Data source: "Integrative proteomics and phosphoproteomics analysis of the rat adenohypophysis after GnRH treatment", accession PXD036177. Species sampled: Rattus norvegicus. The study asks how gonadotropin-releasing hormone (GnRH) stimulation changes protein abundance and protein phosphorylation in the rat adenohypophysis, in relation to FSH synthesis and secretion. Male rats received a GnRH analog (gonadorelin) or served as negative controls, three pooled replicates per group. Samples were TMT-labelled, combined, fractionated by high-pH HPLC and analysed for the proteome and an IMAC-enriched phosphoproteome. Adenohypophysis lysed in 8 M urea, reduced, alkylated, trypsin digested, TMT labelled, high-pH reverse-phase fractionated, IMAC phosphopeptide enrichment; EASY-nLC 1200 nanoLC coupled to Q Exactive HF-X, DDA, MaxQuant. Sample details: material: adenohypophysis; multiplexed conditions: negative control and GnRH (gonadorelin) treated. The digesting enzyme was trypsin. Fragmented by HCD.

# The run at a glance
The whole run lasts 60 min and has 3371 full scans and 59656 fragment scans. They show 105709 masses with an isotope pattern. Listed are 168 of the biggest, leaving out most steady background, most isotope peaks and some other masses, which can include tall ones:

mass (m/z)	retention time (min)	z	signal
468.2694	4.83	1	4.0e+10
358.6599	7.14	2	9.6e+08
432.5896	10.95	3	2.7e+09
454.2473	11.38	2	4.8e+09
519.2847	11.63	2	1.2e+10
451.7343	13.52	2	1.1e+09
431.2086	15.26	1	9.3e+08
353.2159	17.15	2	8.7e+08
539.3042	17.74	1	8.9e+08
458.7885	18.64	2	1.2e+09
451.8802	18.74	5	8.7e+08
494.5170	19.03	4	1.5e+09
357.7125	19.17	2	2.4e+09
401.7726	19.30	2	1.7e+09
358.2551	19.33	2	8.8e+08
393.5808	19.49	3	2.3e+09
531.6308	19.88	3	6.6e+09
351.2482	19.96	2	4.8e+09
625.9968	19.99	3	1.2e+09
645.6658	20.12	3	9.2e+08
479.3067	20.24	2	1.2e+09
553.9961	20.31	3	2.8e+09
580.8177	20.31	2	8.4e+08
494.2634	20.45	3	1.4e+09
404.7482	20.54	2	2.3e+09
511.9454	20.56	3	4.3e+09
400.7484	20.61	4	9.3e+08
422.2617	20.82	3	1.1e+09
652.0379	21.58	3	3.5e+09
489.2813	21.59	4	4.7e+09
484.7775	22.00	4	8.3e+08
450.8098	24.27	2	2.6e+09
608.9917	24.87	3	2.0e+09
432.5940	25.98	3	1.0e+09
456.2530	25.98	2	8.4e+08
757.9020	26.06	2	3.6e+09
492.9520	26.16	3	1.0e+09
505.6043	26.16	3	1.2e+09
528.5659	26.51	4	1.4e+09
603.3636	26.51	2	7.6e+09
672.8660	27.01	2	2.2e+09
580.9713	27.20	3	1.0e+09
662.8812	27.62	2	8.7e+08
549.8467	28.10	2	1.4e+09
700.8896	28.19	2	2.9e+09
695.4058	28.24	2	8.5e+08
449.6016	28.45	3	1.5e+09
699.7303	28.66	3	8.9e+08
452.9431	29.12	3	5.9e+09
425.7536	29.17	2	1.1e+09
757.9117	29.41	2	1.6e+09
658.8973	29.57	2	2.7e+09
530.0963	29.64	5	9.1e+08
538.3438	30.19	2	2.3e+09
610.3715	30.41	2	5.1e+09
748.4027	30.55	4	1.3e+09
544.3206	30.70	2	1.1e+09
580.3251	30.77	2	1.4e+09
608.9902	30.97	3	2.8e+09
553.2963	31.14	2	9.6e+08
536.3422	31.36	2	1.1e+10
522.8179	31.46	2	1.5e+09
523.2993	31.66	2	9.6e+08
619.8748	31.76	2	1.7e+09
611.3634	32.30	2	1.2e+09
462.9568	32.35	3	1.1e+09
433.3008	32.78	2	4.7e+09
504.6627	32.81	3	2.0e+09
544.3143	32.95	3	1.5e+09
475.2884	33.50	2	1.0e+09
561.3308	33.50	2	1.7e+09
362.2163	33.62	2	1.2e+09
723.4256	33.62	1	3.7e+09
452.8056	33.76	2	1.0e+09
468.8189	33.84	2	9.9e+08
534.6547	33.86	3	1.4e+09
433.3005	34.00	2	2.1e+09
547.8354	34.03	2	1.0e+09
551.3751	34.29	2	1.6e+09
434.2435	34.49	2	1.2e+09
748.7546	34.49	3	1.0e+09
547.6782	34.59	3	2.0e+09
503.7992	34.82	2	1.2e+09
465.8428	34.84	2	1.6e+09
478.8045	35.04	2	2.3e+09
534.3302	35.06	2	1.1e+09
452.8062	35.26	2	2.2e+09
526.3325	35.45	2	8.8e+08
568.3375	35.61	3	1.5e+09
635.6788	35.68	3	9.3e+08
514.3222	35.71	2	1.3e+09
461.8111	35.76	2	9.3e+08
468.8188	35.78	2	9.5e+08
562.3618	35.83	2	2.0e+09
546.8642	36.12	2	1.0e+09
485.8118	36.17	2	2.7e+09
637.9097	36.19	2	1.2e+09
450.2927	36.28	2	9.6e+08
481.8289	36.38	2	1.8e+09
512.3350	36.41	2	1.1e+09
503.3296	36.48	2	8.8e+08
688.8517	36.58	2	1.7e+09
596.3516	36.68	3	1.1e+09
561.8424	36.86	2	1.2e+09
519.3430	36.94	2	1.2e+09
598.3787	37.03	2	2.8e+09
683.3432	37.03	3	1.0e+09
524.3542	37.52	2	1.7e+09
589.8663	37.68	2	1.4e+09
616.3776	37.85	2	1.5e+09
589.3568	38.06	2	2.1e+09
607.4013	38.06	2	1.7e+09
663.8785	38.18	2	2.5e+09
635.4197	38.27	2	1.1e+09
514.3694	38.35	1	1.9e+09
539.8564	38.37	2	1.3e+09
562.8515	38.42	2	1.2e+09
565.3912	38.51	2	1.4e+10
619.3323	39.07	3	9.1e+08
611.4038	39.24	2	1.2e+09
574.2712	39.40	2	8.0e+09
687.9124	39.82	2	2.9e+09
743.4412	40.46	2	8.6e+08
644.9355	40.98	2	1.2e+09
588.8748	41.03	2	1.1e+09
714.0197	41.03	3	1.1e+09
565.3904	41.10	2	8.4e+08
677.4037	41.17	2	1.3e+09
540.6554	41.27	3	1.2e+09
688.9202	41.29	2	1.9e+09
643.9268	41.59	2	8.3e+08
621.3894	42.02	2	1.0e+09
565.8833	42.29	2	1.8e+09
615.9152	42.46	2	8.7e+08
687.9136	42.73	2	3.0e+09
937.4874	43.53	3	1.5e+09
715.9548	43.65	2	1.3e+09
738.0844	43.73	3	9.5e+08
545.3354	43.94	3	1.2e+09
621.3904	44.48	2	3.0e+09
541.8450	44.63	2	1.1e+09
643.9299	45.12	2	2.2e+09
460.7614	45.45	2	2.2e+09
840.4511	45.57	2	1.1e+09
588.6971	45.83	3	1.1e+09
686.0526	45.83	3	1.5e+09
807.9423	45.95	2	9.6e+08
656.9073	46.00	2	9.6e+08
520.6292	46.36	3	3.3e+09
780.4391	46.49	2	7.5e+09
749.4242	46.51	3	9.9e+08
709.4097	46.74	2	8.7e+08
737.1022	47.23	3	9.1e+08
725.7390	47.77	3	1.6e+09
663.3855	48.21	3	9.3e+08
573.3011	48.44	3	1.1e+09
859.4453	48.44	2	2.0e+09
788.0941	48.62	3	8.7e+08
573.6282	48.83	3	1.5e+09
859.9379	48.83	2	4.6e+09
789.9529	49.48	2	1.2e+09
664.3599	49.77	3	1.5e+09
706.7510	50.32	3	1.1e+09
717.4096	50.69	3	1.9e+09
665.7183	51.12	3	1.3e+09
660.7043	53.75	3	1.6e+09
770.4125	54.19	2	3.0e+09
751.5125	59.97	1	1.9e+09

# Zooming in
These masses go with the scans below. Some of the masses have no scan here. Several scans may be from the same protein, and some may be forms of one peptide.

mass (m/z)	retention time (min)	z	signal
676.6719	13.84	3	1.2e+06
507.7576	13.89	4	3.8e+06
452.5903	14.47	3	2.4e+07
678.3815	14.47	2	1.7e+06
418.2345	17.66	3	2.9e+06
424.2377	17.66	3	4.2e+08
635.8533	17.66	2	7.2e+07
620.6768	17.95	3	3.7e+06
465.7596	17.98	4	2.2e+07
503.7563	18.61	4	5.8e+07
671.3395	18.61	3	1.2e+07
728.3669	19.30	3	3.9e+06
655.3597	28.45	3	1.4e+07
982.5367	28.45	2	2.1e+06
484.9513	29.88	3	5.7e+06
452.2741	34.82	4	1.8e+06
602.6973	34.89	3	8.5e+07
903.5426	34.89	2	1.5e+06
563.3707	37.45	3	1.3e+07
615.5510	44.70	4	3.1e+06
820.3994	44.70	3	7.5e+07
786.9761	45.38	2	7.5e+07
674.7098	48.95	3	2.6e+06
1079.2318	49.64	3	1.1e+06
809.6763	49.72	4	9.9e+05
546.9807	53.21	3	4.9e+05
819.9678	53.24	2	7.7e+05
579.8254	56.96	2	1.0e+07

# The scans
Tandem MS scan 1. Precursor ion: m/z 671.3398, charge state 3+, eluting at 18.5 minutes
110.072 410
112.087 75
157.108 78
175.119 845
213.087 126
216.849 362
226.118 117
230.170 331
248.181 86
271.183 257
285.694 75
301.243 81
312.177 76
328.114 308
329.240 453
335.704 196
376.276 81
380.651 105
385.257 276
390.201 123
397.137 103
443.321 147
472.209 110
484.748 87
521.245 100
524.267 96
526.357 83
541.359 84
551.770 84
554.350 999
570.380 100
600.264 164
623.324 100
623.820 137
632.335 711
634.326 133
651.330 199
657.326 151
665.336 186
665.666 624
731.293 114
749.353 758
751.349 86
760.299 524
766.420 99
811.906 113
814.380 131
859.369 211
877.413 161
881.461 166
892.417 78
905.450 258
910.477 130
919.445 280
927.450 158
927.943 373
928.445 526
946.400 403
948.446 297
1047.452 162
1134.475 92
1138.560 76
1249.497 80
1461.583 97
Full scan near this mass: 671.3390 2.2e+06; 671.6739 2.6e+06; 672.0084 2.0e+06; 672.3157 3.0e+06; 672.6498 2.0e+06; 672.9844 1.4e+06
ID: [TMT6plex]-C[Carbamidomethyl]MIDQAHQEERPIR
Conf.: 0.99
Lower-ranked matches: none
Interpreted peaks:
110.072  H immonium
112.087  R-NH3 immonium
157.108  y1-H2O
175.119  y1
230.170  whole tag
271.183  y4^2
335.704  y5^2
385.257  y3
390.201  b1
521.245  b2
524.267  y8-NH3^2
541.359  y4
623.324  y10-H2O^2
623.820  y10-NH3^2
632.335  y10^2
634.326  b3
665.336  p-H2O^3
665.666  p-NH3^3
749.353  b4
811.906  y13^2
814.380  b11^2
877.413  b5
910.477  y7-NH3
919.445  b13^2
948.446  b6

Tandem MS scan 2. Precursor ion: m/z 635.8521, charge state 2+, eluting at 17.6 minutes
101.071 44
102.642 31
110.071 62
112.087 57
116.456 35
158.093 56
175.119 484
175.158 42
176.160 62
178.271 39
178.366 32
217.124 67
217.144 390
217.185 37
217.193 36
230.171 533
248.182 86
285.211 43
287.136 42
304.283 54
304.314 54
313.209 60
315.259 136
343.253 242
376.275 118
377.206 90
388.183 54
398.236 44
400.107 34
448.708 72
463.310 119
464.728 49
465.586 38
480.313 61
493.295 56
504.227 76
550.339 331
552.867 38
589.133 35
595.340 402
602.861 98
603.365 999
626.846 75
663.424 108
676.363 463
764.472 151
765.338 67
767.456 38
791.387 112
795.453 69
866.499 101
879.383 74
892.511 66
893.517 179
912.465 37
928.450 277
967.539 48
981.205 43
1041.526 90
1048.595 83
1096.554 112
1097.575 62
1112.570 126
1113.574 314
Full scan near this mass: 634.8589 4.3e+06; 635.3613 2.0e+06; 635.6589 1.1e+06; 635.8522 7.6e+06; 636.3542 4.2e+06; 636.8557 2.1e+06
ID: [TMT6plex]-LHDSLATER
Conf.: 0.99
Lower-ranked matches: none
Interpreted peaks:
110.071  H immonium
112.087  R-NH3 immonium
158.093  y1-NH3
175.119  y1
230.171  whole tag
287.136  y2-NH3
315.259  a1
343.253  b1
388.183  y3-NH3
398.236  b5^2
464.728  y8^2
480.313  b2
595.340  b3
626.846  p-H2O^2
676.363  y6
791.387  y7
795.453  b5
866.499  b6
928.450  y8
967.539  b7

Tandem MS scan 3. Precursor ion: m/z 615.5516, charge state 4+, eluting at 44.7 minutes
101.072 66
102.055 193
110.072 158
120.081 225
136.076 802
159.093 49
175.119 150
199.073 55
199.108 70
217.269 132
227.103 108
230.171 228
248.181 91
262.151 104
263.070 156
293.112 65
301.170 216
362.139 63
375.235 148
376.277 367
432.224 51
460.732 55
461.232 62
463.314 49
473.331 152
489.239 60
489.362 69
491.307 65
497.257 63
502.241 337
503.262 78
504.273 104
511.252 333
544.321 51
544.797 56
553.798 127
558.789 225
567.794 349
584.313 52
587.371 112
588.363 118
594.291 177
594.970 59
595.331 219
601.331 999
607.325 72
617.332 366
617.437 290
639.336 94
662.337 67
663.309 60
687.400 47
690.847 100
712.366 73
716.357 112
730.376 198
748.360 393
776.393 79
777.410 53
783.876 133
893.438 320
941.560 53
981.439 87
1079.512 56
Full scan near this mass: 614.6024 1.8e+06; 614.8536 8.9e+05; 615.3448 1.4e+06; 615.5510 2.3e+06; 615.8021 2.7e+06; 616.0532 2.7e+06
ID: [TMT6plex]-FFDHSGTLVM[Oxidation]DAYEPEISR
Conf.: 0.99
Lower-ranked matches: none
Interpreted peaks:
102.055  E immonium
110.072  H immonium
120.081  F immonium
136.076  Y immonium
175.119  y1
199.108  internal EP-CO
227.103  internal EP
230.171  whole tag
262.151  y2
263.070  internal M[Oxidation]D
293.112  internal YE
301.170  y5^2
362.139  internal VM[Oxidation]D
375.235  y3
460.732  b6^2
461.232  b6^2 M+1
502.241  b7-H2O^2
504.273  y4
511.252  b7^2
558.789  b8-H2O^2
567.794  b8^2
584.313  y5-NH3
601.331  y5
617.332  b9^2
639.336  b3
663.309  y11^2
690.847  b10^2
712.366  y6-H2O
730.376  y6
748.360  b11^2
776.393  b4
783.876  b12^2
893.438  y7
1079.512  y9

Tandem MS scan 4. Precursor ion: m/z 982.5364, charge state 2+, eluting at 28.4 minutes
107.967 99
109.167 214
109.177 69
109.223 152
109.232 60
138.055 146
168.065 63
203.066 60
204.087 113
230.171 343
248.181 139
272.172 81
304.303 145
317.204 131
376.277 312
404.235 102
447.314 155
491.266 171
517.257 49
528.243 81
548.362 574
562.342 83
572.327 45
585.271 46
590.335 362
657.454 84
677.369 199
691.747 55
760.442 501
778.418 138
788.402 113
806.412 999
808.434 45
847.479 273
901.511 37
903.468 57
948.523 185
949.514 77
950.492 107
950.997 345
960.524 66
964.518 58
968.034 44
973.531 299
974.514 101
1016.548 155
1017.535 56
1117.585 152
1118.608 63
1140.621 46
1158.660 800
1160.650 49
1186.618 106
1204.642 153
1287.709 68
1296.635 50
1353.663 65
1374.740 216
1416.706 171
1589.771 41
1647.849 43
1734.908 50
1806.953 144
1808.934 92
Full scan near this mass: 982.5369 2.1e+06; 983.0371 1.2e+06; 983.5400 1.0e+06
ID: [TMT6plex]-SSSVSEPLTSPDTAK[TMT6plex]
Conf.: 0.99
Lower-ranked matches: none
Interpreted peaks:
230.171  whole tag
317.204  b1
376.277  y1
404.235  b2
447.314  y2
491.266  b3
548.362  y3
562.342  a4
572.327  b4-H2O
590.335  b4
677.369  b5
760.442  y5
778.418  a6
788.402  b6-H2O
806.412  b6
847.479  y6
903.468  b7
948.523  y7
973.531  p-H2O^2
1016.548  b8
1117.585  b9
1158.660  y9
1186.618  b10-H2O
1204.642  b10
1287.709  y10
1374.740  y11
1416.706  b12

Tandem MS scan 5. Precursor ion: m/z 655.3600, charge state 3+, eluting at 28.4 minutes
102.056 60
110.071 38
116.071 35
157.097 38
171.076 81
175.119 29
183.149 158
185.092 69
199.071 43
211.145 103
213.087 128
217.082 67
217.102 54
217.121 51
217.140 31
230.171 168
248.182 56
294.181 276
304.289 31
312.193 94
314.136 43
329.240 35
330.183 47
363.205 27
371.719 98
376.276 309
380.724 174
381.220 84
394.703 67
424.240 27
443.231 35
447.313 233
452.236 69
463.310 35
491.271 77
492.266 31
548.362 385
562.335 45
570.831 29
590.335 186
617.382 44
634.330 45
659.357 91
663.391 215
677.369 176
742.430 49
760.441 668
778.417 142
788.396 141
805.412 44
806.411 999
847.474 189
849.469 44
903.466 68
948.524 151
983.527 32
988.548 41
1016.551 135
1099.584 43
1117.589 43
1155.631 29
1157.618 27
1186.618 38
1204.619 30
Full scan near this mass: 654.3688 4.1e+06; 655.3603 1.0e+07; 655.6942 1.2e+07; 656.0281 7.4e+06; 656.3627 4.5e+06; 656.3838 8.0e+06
Same neutral mass as scan 4, at another charge and at about the same time. Shared peaks include that scan's b9, b10, y1, y2, y3, y5, y6 and y7.
ID: [TMT6plex]-SSSVSEPLTSPDTAK[TMT6plex]
Conf.: 0.99
Lower-ranked matches: none
Interpreted peaks:
102.056  E immonium
157.097  internal SP-CO
183.149  internal PL-CO
185.092  internal SP
199.071  internal SE-H2O
211.145  internal PL
213.087  internal PD
217.082  internal SE
230.171  whole tag
294.181  internal PLT-H2O
312.193  internal PLT
314.136  internal SEP
371.719  y5-H2O^2
376.276  y1
380.724  y5^2
424.240  y6^2
447.313  y2
491.271  b3
548.362  y3
570.831  y9-H2O^2
590.335  b4
659.357  b5-H2O
663.391  y4
677.369  b5
742.430  y5-H2O
760.441  y5
778.417  a6
788.396  b6-H2O
806.411  b6
847.474  y6
903.466  b7
948.524  y7
988.548  a8
1016.551  b8
1099.584  b9-H2O
1117.589  b9
1186.618  b10-H2O
1204.619  b10

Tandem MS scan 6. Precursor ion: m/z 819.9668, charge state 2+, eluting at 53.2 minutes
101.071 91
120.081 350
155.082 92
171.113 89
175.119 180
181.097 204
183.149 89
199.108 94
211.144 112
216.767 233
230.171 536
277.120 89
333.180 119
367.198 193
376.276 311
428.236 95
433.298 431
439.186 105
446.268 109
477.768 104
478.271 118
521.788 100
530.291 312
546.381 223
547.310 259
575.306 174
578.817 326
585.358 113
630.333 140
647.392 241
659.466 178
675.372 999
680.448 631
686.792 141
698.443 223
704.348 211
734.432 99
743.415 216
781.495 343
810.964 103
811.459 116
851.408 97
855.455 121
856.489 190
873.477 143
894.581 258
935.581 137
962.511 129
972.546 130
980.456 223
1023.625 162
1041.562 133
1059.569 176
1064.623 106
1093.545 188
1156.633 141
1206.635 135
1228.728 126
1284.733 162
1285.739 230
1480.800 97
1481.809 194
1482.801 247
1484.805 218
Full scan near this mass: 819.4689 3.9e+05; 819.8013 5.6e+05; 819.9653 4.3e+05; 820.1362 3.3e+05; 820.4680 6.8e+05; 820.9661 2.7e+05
ID: [TMT6plex]-CLEEFELLGK[TMT6plex]
Conf.: 0.99
Lower-ranked matches: none
Interpreted peaks:
120.081  F immonium
230.171  whole tag
333.180  b1
376.276  y1
433.298  y2
446.268  b2
546.381  y3
547.310  a3
575.306  b3
659.466  y4
704.348  b4
810.964  p-H2O^2
811.459  p-NH3^2
851.408  b5
935.581  y6
980.456  b6
1064.623  y7
1093.545  b7
1206.635  b8

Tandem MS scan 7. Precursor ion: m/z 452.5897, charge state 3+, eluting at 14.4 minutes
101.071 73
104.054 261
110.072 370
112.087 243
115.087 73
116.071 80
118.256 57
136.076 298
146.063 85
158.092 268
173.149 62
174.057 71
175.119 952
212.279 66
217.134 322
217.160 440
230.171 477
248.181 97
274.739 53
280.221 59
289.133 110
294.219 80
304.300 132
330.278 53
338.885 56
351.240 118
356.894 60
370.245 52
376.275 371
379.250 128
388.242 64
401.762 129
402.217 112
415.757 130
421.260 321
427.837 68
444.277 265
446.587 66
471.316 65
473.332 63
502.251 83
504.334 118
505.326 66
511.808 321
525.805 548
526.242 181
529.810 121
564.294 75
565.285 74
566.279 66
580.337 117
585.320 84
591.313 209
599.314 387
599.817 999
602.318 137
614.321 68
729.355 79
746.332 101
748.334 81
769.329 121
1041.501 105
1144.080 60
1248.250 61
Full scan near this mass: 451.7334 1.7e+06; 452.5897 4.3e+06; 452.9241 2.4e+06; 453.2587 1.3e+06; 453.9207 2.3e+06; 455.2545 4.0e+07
ID: [TMT6plex]-K[TMT6plex]NEGYMR
Conf.: 0.99
Lower-ranked matches: none
Interpreted peaks:
104.054  M immonium
112.087  R-NH3 immonium
136.076  Y immonium
158.092  y1-NH3
175.119  y1
230.171  whole tag
289.133  y2-NH3
294.219  b1^2
351.240  b2^2
415.757  b3^2
444.277  b4^2
446.587  p-H2O^3
525.805  b5^2
526.242  y4
591.313  b6^2
769.329  y6

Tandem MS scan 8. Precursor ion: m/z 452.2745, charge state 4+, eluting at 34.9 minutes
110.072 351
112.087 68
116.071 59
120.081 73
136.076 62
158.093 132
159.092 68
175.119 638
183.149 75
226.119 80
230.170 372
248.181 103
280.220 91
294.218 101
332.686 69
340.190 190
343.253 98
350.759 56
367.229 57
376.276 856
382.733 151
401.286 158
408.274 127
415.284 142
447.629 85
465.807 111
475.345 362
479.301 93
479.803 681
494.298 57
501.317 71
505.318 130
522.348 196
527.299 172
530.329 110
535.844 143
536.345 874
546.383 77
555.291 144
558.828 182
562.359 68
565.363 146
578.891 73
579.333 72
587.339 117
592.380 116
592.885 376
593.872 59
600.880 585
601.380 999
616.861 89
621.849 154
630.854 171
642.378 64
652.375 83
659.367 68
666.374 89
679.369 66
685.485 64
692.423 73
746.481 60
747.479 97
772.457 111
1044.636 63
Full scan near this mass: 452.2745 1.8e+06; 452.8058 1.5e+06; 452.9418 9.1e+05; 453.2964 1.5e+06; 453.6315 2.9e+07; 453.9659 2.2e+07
ID: [TMT6plex]-IDK[TMT6plex]WDGSAVK[TMT6plex]
Conf.: 0.99
Lower-ranked matches: none
Interpreted peaks:
159.092  W immonium
230.170  whole tag
343.253  b1
376.276  y1
408.274  b3^2
475.345  y2
501.317  b4^2
546.383  y3
558.828  b5^2
587.339  b6^2
621.849  b7-H2O^2
630.854  b7^2
666.374  b8^2

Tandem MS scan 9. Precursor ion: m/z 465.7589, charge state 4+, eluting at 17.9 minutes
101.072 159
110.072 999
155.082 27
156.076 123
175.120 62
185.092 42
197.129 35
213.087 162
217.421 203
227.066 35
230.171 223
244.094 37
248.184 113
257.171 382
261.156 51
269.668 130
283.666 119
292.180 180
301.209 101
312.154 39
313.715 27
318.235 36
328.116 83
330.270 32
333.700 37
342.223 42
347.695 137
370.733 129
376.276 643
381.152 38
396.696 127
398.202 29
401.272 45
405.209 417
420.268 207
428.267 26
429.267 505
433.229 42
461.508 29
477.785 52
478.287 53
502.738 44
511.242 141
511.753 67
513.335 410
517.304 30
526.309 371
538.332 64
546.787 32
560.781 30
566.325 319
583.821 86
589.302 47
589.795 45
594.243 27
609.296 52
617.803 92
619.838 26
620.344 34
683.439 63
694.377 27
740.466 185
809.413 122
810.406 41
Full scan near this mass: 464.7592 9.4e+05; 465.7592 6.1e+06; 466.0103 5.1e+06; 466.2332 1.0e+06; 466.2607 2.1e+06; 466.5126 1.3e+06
ID: [TMT6plex]-AQHQDPDVGGLHK[TMT6plex]
Conf.: 0.99
Lower-ranked matches: none
Interpreted peaks:
101.072  Q immonium
110.072  H immonium
185.092  internal DP-CO
213.087  internal DP
230.171  whole tag
244.094  internal QD
257.171  y2^2
283.666  b3^2
301.209  b1
312.154  internal PDV
313.715  y3^2
328.116  internal DPD
342.223  y4^2
347.695  b4^2
370.733  y5^2
376.276  y1
381.152  internal HQD
396.696  b5-NH3^2
401.272  a2
405.209  b5^2
420.268  y6^2
429.267  b2
461.508  p-NH3^4
477.785  y7^2
478.287  y7^2 M+1
502.738  b7-NH3^2
511.242  b7^2
513.335  y2
517.304  y8-H2O^2
526.309  y8^2
538.332  a3
560.781  b8^2
566.325  b3
583.821  y9^2
589.302  b9^2
609.296  b10-NH3^2
617.803  b10^2
683.439  y4
694.377  b4
740.466  y5
809.413  b5

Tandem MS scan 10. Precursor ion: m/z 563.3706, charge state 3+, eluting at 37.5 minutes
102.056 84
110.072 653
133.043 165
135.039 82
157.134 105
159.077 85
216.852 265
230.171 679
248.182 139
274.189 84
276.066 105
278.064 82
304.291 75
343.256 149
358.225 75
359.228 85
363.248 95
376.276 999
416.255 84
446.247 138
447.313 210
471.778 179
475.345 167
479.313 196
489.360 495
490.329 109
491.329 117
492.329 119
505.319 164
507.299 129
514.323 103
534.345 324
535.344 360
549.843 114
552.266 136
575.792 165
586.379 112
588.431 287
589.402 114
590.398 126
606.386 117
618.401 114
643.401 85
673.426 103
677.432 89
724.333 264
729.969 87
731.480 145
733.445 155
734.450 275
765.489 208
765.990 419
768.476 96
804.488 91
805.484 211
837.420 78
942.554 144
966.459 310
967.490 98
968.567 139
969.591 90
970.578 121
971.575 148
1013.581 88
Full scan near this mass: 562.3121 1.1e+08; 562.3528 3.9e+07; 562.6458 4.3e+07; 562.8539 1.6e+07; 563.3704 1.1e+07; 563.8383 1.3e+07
ID: [TMT6plex]-LK[TMT6plex]QELLEK[TMT6plex]
Conf.: 0.98
Lower-ranked matches: none
Interpreted peaks:
102.056  E immonium
230.171  whole tag
343.256  b1
376.276  y1
479.313  b4^2
505.319  y2
618.401  y3
673.426  y7^2
731.480  y4
970.578  y6-H2O
971.575  y6-H2O M+1

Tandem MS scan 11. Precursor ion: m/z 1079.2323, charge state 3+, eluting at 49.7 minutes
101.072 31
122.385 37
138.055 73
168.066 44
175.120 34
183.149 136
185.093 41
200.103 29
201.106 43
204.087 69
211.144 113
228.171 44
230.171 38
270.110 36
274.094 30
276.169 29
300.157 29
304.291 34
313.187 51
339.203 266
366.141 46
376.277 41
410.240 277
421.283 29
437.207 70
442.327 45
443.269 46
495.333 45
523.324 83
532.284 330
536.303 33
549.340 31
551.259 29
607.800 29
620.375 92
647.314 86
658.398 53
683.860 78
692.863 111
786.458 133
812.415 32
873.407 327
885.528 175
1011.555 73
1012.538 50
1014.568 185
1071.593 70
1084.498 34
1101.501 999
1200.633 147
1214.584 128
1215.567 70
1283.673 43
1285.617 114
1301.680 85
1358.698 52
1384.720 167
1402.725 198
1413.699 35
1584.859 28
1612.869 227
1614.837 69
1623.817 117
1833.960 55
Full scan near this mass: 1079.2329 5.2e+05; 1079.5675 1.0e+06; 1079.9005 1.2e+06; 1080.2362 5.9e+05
ID: [TMT6plex]-VLSEQVEGETTPLPLQALPMPEN[Deamidated]GAQTR
Conf.: 0.99
Lower-ranked matches: none
Interpreted peaks:
101.072  Q immonium
175.120  y1
183.149  internal PL-CO
200.103  internal QA
211.144  internal PL
230.171  whole tag
276.169  y2
300.157  internal TTP
313.187  internal LQA
339.203  internal PLQ
410.240  internal PLQA
421.283  internal PLPL
437.207  y8^2
442.327  b2
523.324  internal PLQAL
532.284  y5
549.340  internal PLPLQ
551.259  y10^2
607.800  y11^2
620.375  internal PLPLQA
647.314  y6
658.398  b4
786.458  b5
812.415  y15^2
873.407  y8
885.528  b6
1014.568  b7
1071.593  b8
1101.501  y10
1200.633  b9
1214.584  y11
1283.673  b10-H2O
1285.617  y12
1301.680  b10
1384.720  b11-H2O
1402.725  b11
1612.869  b13
1623.817  y15
1833.960  y17

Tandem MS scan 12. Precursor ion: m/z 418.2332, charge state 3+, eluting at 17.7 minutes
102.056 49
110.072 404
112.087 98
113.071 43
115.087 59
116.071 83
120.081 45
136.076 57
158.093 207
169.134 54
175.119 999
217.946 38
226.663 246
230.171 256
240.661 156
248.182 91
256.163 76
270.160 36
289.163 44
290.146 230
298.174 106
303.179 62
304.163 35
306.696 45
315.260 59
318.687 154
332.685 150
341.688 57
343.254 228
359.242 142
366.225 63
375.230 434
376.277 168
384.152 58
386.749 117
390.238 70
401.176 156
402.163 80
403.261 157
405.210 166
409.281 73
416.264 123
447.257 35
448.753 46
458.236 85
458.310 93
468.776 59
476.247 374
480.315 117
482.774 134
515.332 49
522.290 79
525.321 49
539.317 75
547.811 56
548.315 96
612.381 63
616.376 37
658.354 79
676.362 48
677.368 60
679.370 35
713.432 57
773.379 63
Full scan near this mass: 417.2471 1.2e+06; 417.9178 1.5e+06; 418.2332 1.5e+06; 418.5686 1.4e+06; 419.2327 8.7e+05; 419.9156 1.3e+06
Compared with scan 2, the neutral mass is about 18.01 Da lighter. Shared peaks include that scan's b1, b2 and y1. Moved by the same mass: that scan's y6 to 658.354, y7 to 773.379.
ID: [TMT6plex]-LHDS[Dehydrated]LATER
Conf.: 0.65
Lower-ranked matches: [TMT6plex]-LHD[Dehydrated]SLATER (0.25)
Interpreted peaks for the first candidate:
102.056  E immonium
110.072  H immonium
112.087  R-NH3 immonium
158.093  y1-NH3
175.119  y1
230.171  whole tag
240.661  b2^2
298.174  b3^2
304.163  y2
315.260  a1
332.685  b4^2
343.254  b1
405.210  y3
458.236  y4-H2O
476.247  y4
480.315  b2
658.354  y6
773.379  y7

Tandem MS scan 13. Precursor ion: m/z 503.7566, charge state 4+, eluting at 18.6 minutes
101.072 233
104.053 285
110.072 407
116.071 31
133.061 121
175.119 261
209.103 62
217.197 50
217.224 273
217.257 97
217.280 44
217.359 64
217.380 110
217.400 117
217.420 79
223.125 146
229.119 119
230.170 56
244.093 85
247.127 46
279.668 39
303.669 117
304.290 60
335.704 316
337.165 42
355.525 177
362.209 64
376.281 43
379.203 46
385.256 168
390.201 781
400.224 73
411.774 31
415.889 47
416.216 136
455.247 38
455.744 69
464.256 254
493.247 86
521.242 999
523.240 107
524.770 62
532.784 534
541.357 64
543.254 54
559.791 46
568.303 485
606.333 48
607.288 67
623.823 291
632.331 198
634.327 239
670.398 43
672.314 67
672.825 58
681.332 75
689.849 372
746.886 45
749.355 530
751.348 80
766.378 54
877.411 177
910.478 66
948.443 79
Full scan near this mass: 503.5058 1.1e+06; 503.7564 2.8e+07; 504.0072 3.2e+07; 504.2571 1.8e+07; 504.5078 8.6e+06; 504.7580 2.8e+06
The same neutral mass as scan 1, in a different charge state and at about the same time. Recurring here: scan 1's b4, b5, b6, y1, y3, y4, y5^2 and y10^2.
ID: [TMT6plex]-C[Carbamidomethyl]MIDQAHQEERPIR
Conf.: 0.99
Lower-ranked matches: none
Interpreted peaks:
101.072  Q immonium
104.053  M immonium
110.072  H immonium
175.119  y1
209.103  internal AH
229.119  internal ID
230.170  whole tag
244.093  internal DQ
335.704  y5^2
337.165  internal QAH
355.525  y8^3
362.209  a1
379.203  y9^3
385.256  y3
390.201  b1
400.224  y6^2
455.247  y7-H2O^2
455.744  y7-NH3^2
464.256  y7^2
493.247  a2
521.242  b2
532.784  y8^2
541.357  y4
543.254  b7^2
559.791  y9-NH3^2
568.303  y9^2
606.333  a3
607.288  b8^2
623.823  y10-NH3^2
632.331  y10^2
634.327  b3
670.398  y5
681.332  y11-NH3^2
689.849  y11^2
749.355  b4
877.411  b5
910.478  y7-NH3
948.443  b6

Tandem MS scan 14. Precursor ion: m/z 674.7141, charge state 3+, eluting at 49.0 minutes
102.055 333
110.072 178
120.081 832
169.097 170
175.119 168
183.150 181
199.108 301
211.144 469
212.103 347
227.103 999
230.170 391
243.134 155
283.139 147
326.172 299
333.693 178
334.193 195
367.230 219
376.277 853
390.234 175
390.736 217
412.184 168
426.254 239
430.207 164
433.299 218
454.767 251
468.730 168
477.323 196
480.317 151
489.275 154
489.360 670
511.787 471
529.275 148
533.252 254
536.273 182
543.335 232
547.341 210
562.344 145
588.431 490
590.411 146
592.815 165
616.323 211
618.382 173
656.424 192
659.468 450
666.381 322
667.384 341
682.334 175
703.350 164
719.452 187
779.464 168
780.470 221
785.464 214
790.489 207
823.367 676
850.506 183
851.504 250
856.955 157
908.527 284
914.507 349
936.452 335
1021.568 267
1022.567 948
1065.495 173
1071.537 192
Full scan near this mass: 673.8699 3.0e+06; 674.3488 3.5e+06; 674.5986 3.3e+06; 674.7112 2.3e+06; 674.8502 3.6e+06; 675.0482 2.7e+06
ID: [TMT6plex]-EN[Deamidated]AYDLEANLAVLK[TMT6plex]
Conf.: 0.95
Lower-ranked matches: none
Interpreted peaks:
102.055  E immonium
230.170  whole tag
376.277  y1
489.360  y2
588.431  y3
659.468  y4
823.367  b5
936.452  b6
1065.495  b7

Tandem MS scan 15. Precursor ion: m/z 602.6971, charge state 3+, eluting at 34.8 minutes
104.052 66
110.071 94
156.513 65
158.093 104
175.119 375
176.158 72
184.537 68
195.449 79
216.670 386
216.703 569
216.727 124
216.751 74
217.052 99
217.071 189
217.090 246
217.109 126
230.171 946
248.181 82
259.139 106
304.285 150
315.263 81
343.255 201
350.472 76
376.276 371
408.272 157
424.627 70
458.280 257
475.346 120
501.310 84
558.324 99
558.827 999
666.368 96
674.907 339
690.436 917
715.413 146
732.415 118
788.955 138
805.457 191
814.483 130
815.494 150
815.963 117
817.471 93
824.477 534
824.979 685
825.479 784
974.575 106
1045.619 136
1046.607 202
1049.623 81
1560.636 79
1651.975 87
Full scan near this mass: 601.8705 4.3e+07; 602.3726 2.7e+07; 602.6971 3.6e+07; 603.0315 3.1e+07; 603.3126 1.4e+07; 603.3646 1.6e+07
Same neutral mass as scan 8, at another charge and at about the same time. Shared peaks include scan 8's b1, b3^2, b4^2, b5^2, b8^2, y1 and y2.
ID: [TMT6plex]-IDK[TMT6plex]WDGSAVK[TMT6plex]
Conf.: 0.99
Lower-ranked matches: none
Interpreted peaks:
230.171  whole tag
315.263  a1
343.255  b1
376.276  y1
408.272  b3^2
458.280  b2
475.346  y2
501.310  b4^2
558.827  b5^2
666.368  b8^2
674.907  y8^2
690.436  y5
732.415  y9^2
805.457  y6

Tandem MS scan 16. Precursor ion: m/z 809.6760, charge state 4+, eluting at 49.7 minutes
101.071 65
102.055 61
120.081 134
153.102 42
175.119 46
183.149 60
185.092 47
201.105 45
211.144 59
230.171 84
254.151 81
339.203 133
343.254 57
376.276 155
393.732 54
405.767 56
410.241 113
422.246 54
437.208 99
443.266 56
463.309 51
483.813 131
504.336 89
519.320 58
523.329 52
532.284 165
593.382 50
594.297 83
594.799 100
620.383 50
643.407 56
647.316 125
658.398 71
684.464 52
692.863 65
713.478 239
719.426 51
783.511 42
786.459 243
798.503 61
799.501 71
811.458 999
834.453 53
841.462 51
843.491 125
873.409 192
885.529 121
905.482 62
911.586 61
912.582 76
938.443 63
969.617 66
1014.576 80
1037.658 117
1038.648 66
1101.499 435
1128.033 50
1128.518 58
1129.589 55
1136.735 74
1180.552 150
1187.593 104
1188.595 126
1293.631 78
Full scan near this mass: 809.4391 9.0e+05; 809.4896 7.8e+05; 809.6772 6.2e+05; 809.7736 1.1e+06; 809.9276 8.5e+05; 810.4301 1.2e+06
The same neutral mass as scan 11, at another charge and at about the same time. The peaks in common include that scan's b6, b7, y1, y5, y6, y8, y8^2 and y10.
ID: [TMT6plex]-VLSEQVEGETTPLPLQALPMPEN[Deamidated]GAQTR
Conf.: 0.90
Lower-ranked matches: none
Interpreted peaks:
101.071  Q immonium
102.055  E immonium
175.119  y1
230.171  whole tag
339.203  internal PLQ
410.241  internal PLQA
437.208  y8^2
523.329  internal PLQAL
532.284  y5
620.383  internal PLPLQA
647.316  y6
658.398  b4
786.459  b5
873.409  y8
885.529  b6
1014.576  b7
1101.499  y10

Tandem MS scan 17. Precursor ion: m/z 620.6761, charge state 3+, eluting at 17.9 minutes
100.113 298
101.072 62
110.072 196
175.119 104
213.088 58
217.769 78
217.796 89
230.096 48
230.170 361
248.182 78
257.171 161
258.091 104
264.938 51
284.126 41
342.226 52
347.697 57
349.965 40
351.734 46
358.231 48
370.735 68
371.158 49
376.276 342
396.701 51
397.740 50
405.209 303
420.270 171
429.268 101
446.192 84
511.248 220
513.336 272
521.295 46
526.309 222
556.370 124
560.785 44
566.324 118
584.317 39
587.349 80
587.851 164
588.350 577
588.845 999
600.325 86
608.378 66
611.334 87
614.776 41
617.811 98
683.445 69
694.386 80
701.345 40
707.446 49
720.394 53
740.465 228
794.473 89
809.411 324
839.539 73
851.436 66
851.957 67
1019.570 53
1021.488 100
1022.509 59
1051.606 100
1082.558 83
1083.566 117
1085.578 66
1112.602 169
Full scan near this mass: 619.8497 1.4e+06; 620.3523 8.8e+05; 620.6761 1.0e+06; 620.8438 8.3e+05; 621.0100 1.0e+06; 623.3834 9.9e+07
Same neutral mass as scan 9, in a different charge state and at about the same time. The peaks in common include that scan's y2, y2^2, y4, y4^2, y5, y5^2, y6^2 and y8^2.
ID: [TMT6plex]-AQHQDPDVGGLHK[TMT6plex]
Conf.: 0.99
Lower-ranked matches: none
Interpreted peaks:
101.072  Q immonium
110.072  H immonium
213.088  internal DP
230.170  whole tag
257.171  y2^2
342.226  y4^2
347.697  b4^2
370.735  y5^2
376.276  y1
396.701  b5-NH3^2
405.209  b5^2
420.270  y6^2
429.268  b2
511.248  b7^2
513.336  y2
526.309  y8^2
560.785  b8^2
566.324  b3
617.811  b10^2
683.445  y4
694.386  b4
740.465  y5
809.411  b5
839.539  y6
1021.488  b7
1051.606  y8

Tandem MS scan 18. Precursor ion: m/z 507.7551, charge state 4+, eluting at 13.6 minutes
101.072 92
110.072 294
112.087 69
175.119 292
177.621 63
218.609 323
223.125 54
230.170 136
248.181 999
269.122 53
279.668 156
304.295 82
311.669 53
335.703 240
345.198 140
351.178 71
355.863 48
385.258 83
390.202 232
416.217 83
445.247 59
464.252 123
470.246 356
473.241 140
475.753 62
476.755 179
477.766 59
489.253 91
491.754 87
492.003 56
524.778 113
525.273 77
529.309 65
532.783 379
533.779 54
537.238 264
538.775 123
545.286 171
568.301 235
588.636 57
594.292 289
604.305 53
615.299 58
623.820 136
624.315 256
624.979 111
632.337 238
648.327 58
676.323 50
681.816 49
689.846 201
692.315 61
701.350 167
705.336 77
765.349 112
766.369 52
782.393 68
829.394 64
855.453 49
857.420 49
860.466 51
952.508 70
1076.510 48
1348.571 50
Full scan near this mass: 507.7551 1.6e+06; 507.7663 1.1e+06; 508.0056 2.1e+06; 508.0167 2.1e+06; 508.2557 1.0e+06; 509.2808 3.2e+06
Against scan 1, the neutral mass is about 15.99 Da heavier. Shared peaks include that scan's b1, y1, y3, y5^2 and y10^2. Shifted by that mass: that scan's b2 to 537.238, b4 to 765.349.
ID: [TMT6plex]-C[Carbamidomethyl]M[Oxidation]IDQAHQEERPIR
Conf.: 0.99
Lower-ranked matches: none
Interpreted peaks:
101.072  Q immonium
110.072  H immonium
112.087  R-NH3 immonium
175.119  y1
230.170  whole tag
335.703  y5^2
385.258  y3
390.202  b1
464.252  y7^2
473.241  b2-CH4SO
491.754  p-CH4SO^4
492.003  p-CH4SO^4 M+1
532.783  y8^2
537.238  b2
568.301  y9^2
623.820  y10-NH3^2
632.337  y10^2
689.846  y11^2
701.350  b4-CH4SO
765.349  b4

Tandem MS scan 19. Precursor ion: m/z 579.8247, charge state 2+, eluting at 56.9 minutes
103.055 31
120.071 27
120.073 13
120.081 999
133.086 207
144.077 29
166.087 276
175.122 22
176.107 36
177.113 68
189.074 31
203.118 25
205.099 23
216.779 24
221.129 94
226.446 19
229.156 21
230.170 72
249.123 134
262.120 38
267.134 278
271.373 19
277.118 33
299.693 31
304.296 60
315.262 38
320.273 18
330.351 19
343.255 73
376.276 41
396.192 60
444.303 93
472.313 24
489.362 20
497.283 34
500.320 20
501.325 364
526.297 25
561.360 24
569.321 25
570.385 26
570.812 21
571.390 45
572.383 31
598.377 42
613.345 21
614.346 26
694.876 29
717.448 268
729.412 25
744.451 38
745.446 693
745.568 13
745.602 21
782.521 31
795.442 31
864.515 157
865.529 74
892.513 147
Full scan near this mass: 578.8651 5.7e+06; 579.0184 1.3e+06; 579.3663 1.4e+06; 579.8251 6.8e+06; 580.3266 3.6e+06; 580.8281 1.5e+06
ID: [TMT6plex]-LTGPFFTF
Conf.: 0.99
Lower-ranked matches: none
Interpreted peaks:
120.081  F immonium
166.087  y1
230.170  whole tag
249.123  y2-H2O
267.134  y2
315.262  a1
343.255  b1
396.192  y3-H2O
444.303  b2
501.325  b3
570.385  a4
598.377  b4
717.448  a5
745.446  b5
864.515  a6
892.513  b6

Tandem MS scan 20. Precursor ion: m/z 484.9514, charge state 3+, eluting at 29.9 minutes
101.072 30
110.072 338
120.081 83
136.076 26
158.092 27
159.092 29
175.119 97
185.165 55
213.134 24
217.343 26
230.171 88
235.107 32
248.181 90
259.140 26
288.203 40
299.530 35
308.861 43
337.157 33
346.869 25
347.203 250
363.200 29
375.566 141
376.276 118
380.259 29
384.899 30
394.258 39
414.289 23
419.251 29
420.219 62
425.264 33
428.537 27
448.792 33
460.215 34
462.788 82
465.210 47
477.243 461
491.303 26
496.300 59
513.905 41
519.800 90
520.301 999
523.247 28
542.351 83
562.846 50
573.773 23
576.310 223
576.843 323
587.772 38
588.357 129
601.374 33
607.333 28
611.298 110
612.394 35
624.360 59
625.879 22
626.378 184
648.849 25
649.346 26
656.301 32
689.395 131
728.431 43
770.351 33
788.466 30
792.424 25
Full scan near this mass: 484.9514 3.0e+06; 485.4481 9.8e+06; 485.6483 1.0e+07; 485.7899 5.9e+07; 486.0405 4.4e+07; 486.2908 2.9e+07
ID: [TMT6plex]-ALQWHPDK[TMT6plex]
Conf.: 0.90
Lower-ranked matches: none
Interpreted peaks:
101.072  Q immonium
110.072  H immonium
159.092  W immonium
230.171  whole tag
376.276  y1
414.289  b2
491.303  y2
542.351  b3
588.357  y3
728.431  b4

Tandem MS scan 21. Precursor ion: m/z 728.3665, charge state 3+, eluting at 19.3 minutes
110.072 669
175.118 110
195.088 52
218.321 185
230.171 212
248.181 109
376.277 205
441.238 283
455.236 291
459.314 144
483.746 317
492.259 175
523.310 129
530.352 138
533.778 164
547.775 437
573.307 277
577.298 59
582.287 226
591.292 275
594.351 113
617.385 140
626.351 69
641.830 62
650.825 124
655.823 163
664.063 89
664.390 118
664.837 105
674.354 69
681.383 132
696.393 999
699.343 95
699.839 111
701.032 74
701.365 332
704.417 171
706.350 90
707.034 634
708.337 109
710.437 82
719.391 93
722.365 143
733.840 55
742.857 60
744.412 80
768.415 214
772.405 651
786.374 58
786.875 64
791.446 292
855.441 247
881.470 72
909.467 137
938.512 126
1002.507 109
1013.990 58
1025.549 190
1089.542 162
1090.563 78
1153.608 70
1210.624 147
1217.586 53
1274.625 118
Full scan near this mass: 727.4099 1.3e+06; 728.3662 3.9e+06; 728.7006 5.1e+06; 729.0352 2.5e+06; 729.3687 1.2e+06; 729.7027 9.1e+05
ID: [TMT6plex]-EVDQAHGQSFSSSAM[Oxidation]K[TMT6plex]
Conf.: 0.99
Lower-ranked matches: none
Interpreted peaks:
110.072  H immonium
195.088  internal HG
230.171  whole tag
376.277  y1
455.236  b6^2
459.314  y2-CH4SO
483.746  b7^2
523.310  y2
530.352  y3-CH4SO
547.775  b8^2
573.307  b3
582.287  b9-H2O^2
591.292  b9^2
594.351  y3
617.385  y4-CH4SO
655.823  b10-H2O^2
664.837  b10^2
681.383  y4
699.343  b11-H2O^2
699.839  b11-NH3^2
701.365  b4
704.417  y5-CH4SO
706.350  y11^2
707.034  p-CH4SO^3
708.337  b11^2
722.365  p-H2O^3
742.857  b12-H2O^2
744.412  a5
768.415  y5
772.405  b5
786.374  b13-H2O^2
786.875  b13-NH3^2
791.446  y6-CH4SO
855.441  y6
881.470  a6
909.467  b6
938.512  y7-CH4SO
1002.507  y7
1025.549  y8-CH4SO
1089.542  y8
1153.608  y9-CH4SO
1210.624  y10-CH4SO
1217.586  y9
1274.625  y10

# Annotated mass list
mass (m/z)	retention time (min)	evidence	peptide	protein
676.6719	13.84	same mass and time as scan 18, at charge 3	[TMT6plex]-C[Carbamidomethyl]M[Oxidation]IDQAHQEERPIR	Eif3k
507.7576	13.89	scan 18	[TMT6plex]-C[Carbamidomethyl]M[Oxidation]IDQAHQEERPIR	Eif3k
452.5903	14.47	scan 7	[TMT6plex]-K[TMT6plex]NEGYMR	Eif3c
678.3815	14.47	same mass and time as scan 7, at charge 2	[TMT6plex]-K[TMT6plex]NEGYMR	Eif3c
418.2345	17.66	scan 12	[TMT6plex]-LHDS[Dehydrated]LATER (site uncertain)	Spcs2
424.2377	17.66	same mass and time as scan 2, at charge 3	[TMT6plex]-LHDSLATER	Spcs2
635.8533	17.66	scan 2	[TMT6plex]-LHDSLATER	Spcs2
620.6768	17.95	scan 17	[TMT6plex]-AQHQDPDVGGLHK[TMT6plex]	Dnajb2
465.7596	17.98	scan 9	[TMT6plex]-AQHQDPDVGGLHK[TMT6plex]	Dnajb2
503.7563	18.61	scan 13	[TMT6plex]-C[Carbamidomethyl]MIDQAHQEERPIR	Eif3k
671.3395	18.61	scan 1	[TMT6plex]-C[Carbamidomethyl]MIDQAHQEERPIR	Eif3k
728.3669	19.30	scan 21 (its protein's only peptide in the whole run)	[TMT6plex]-EVDQAHGQSFSSSAM[Oxidation]K[TMT6plex]	Tmem201 (rests on one peptide)
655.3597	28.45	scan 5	[TMT6plex]-SSSVSEPLTSPDTAK[TMT6plex]	Fkbp15
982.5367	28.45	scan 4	[TMT6plex]-SSSVSEPLTSPDTAK[TMT6plex]	Fkbp15
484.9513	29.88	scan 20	[TMT6plex]-ALQWHPDK[TMT6plex]	Dnajb2
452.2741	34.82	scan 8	[TMT6plex]-IDK[TMT6plex]WDGSAVK[TMT6plex]	Spcs2
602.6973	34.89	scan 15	[TMT6plex]-IDK[TMT6plex]WDGSAVK[TMT6plex]	Spcs2
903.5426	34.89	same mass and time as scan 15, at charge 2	[TMT6plex]-IDK[TMT6plex]WDGSAVK[TMT6plex]	Spcs2
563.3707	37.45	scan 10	[TMT6plex]-LK[TMT6plex]QELLEK[TMT6plex]	Fkbp15
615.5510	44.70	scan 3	[TMT6plex]-FFDHSGTLVM[Oxidation]DAYEPEISR	Spcs2
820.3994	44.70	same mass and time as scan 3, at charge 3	[TMT6plex]-FFDHSGTLVM[Oxidation]DAYEPEISR	Spcs2
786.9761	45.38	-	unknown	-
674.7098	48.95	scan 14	[TMT6plex]-EN[Deamidated]AYDLEANLAVLK[TMT6plex]	Eif3k
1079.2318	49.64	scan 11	[TMT6plex]-VLSEQVEGETTPLPLQALPMPEN[Deamidated]GAQTR	Fkbp15
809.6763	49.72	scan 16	[TMT6plex]-VLSEQVEGETTPLPLQALPMPEN[Deamidated]GAQTR	Fkbp15
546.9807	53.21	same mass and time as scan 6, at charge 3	[TMT6plex]-CLEEFELLGK[TMT6plex]	Eif3c
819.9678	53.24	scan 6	[TMT6plex]-CLEEFELLGK[TMT6plex]	Eif3c
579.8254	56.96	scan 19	[TMT6plex]-LTGPFFTF	Dnajb2

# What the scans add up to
- Scans 1, 13, 14 and 18: 2 peptides of Eukaryotic translation initiation factor 3 subunit K (Eif3k, A0A8I6AIB7). These scans cover residues 39-52 and 87-100 of its 264 residues.
- Scans 2, 3, 8, 12 and 15: 3 peptides of Signal peptidase complex subunit 2 (Spcs2, D3ZD11). These scans cover residues 48-57 and 196-223 of its 226 residues.
- Scans 4, 5, 10, 11 and 16: 3 peptides of peptidylprolyl isomerase (Fkbp15, A0A8I5ZXY2). These scans cover residues 319-333, 549-556 and 949-976 of its 1187 residues.
- Scans 6 and 7: 2 peptides of Eukaryotic translation initiation factor 3 subunit C (Eif3c, B5DFC8). These scans cover residues 79-88 and 892-898 of its 911 residues.
- Scans 9, 17, 19 and 20: 3 peptides of DnaJ heat shock protein family (Hsp40) member B2 (Dnajb2, A0A8I6A3U5). These scans cover residues 27-34, 133-140 and 289-301 of its 324 residues.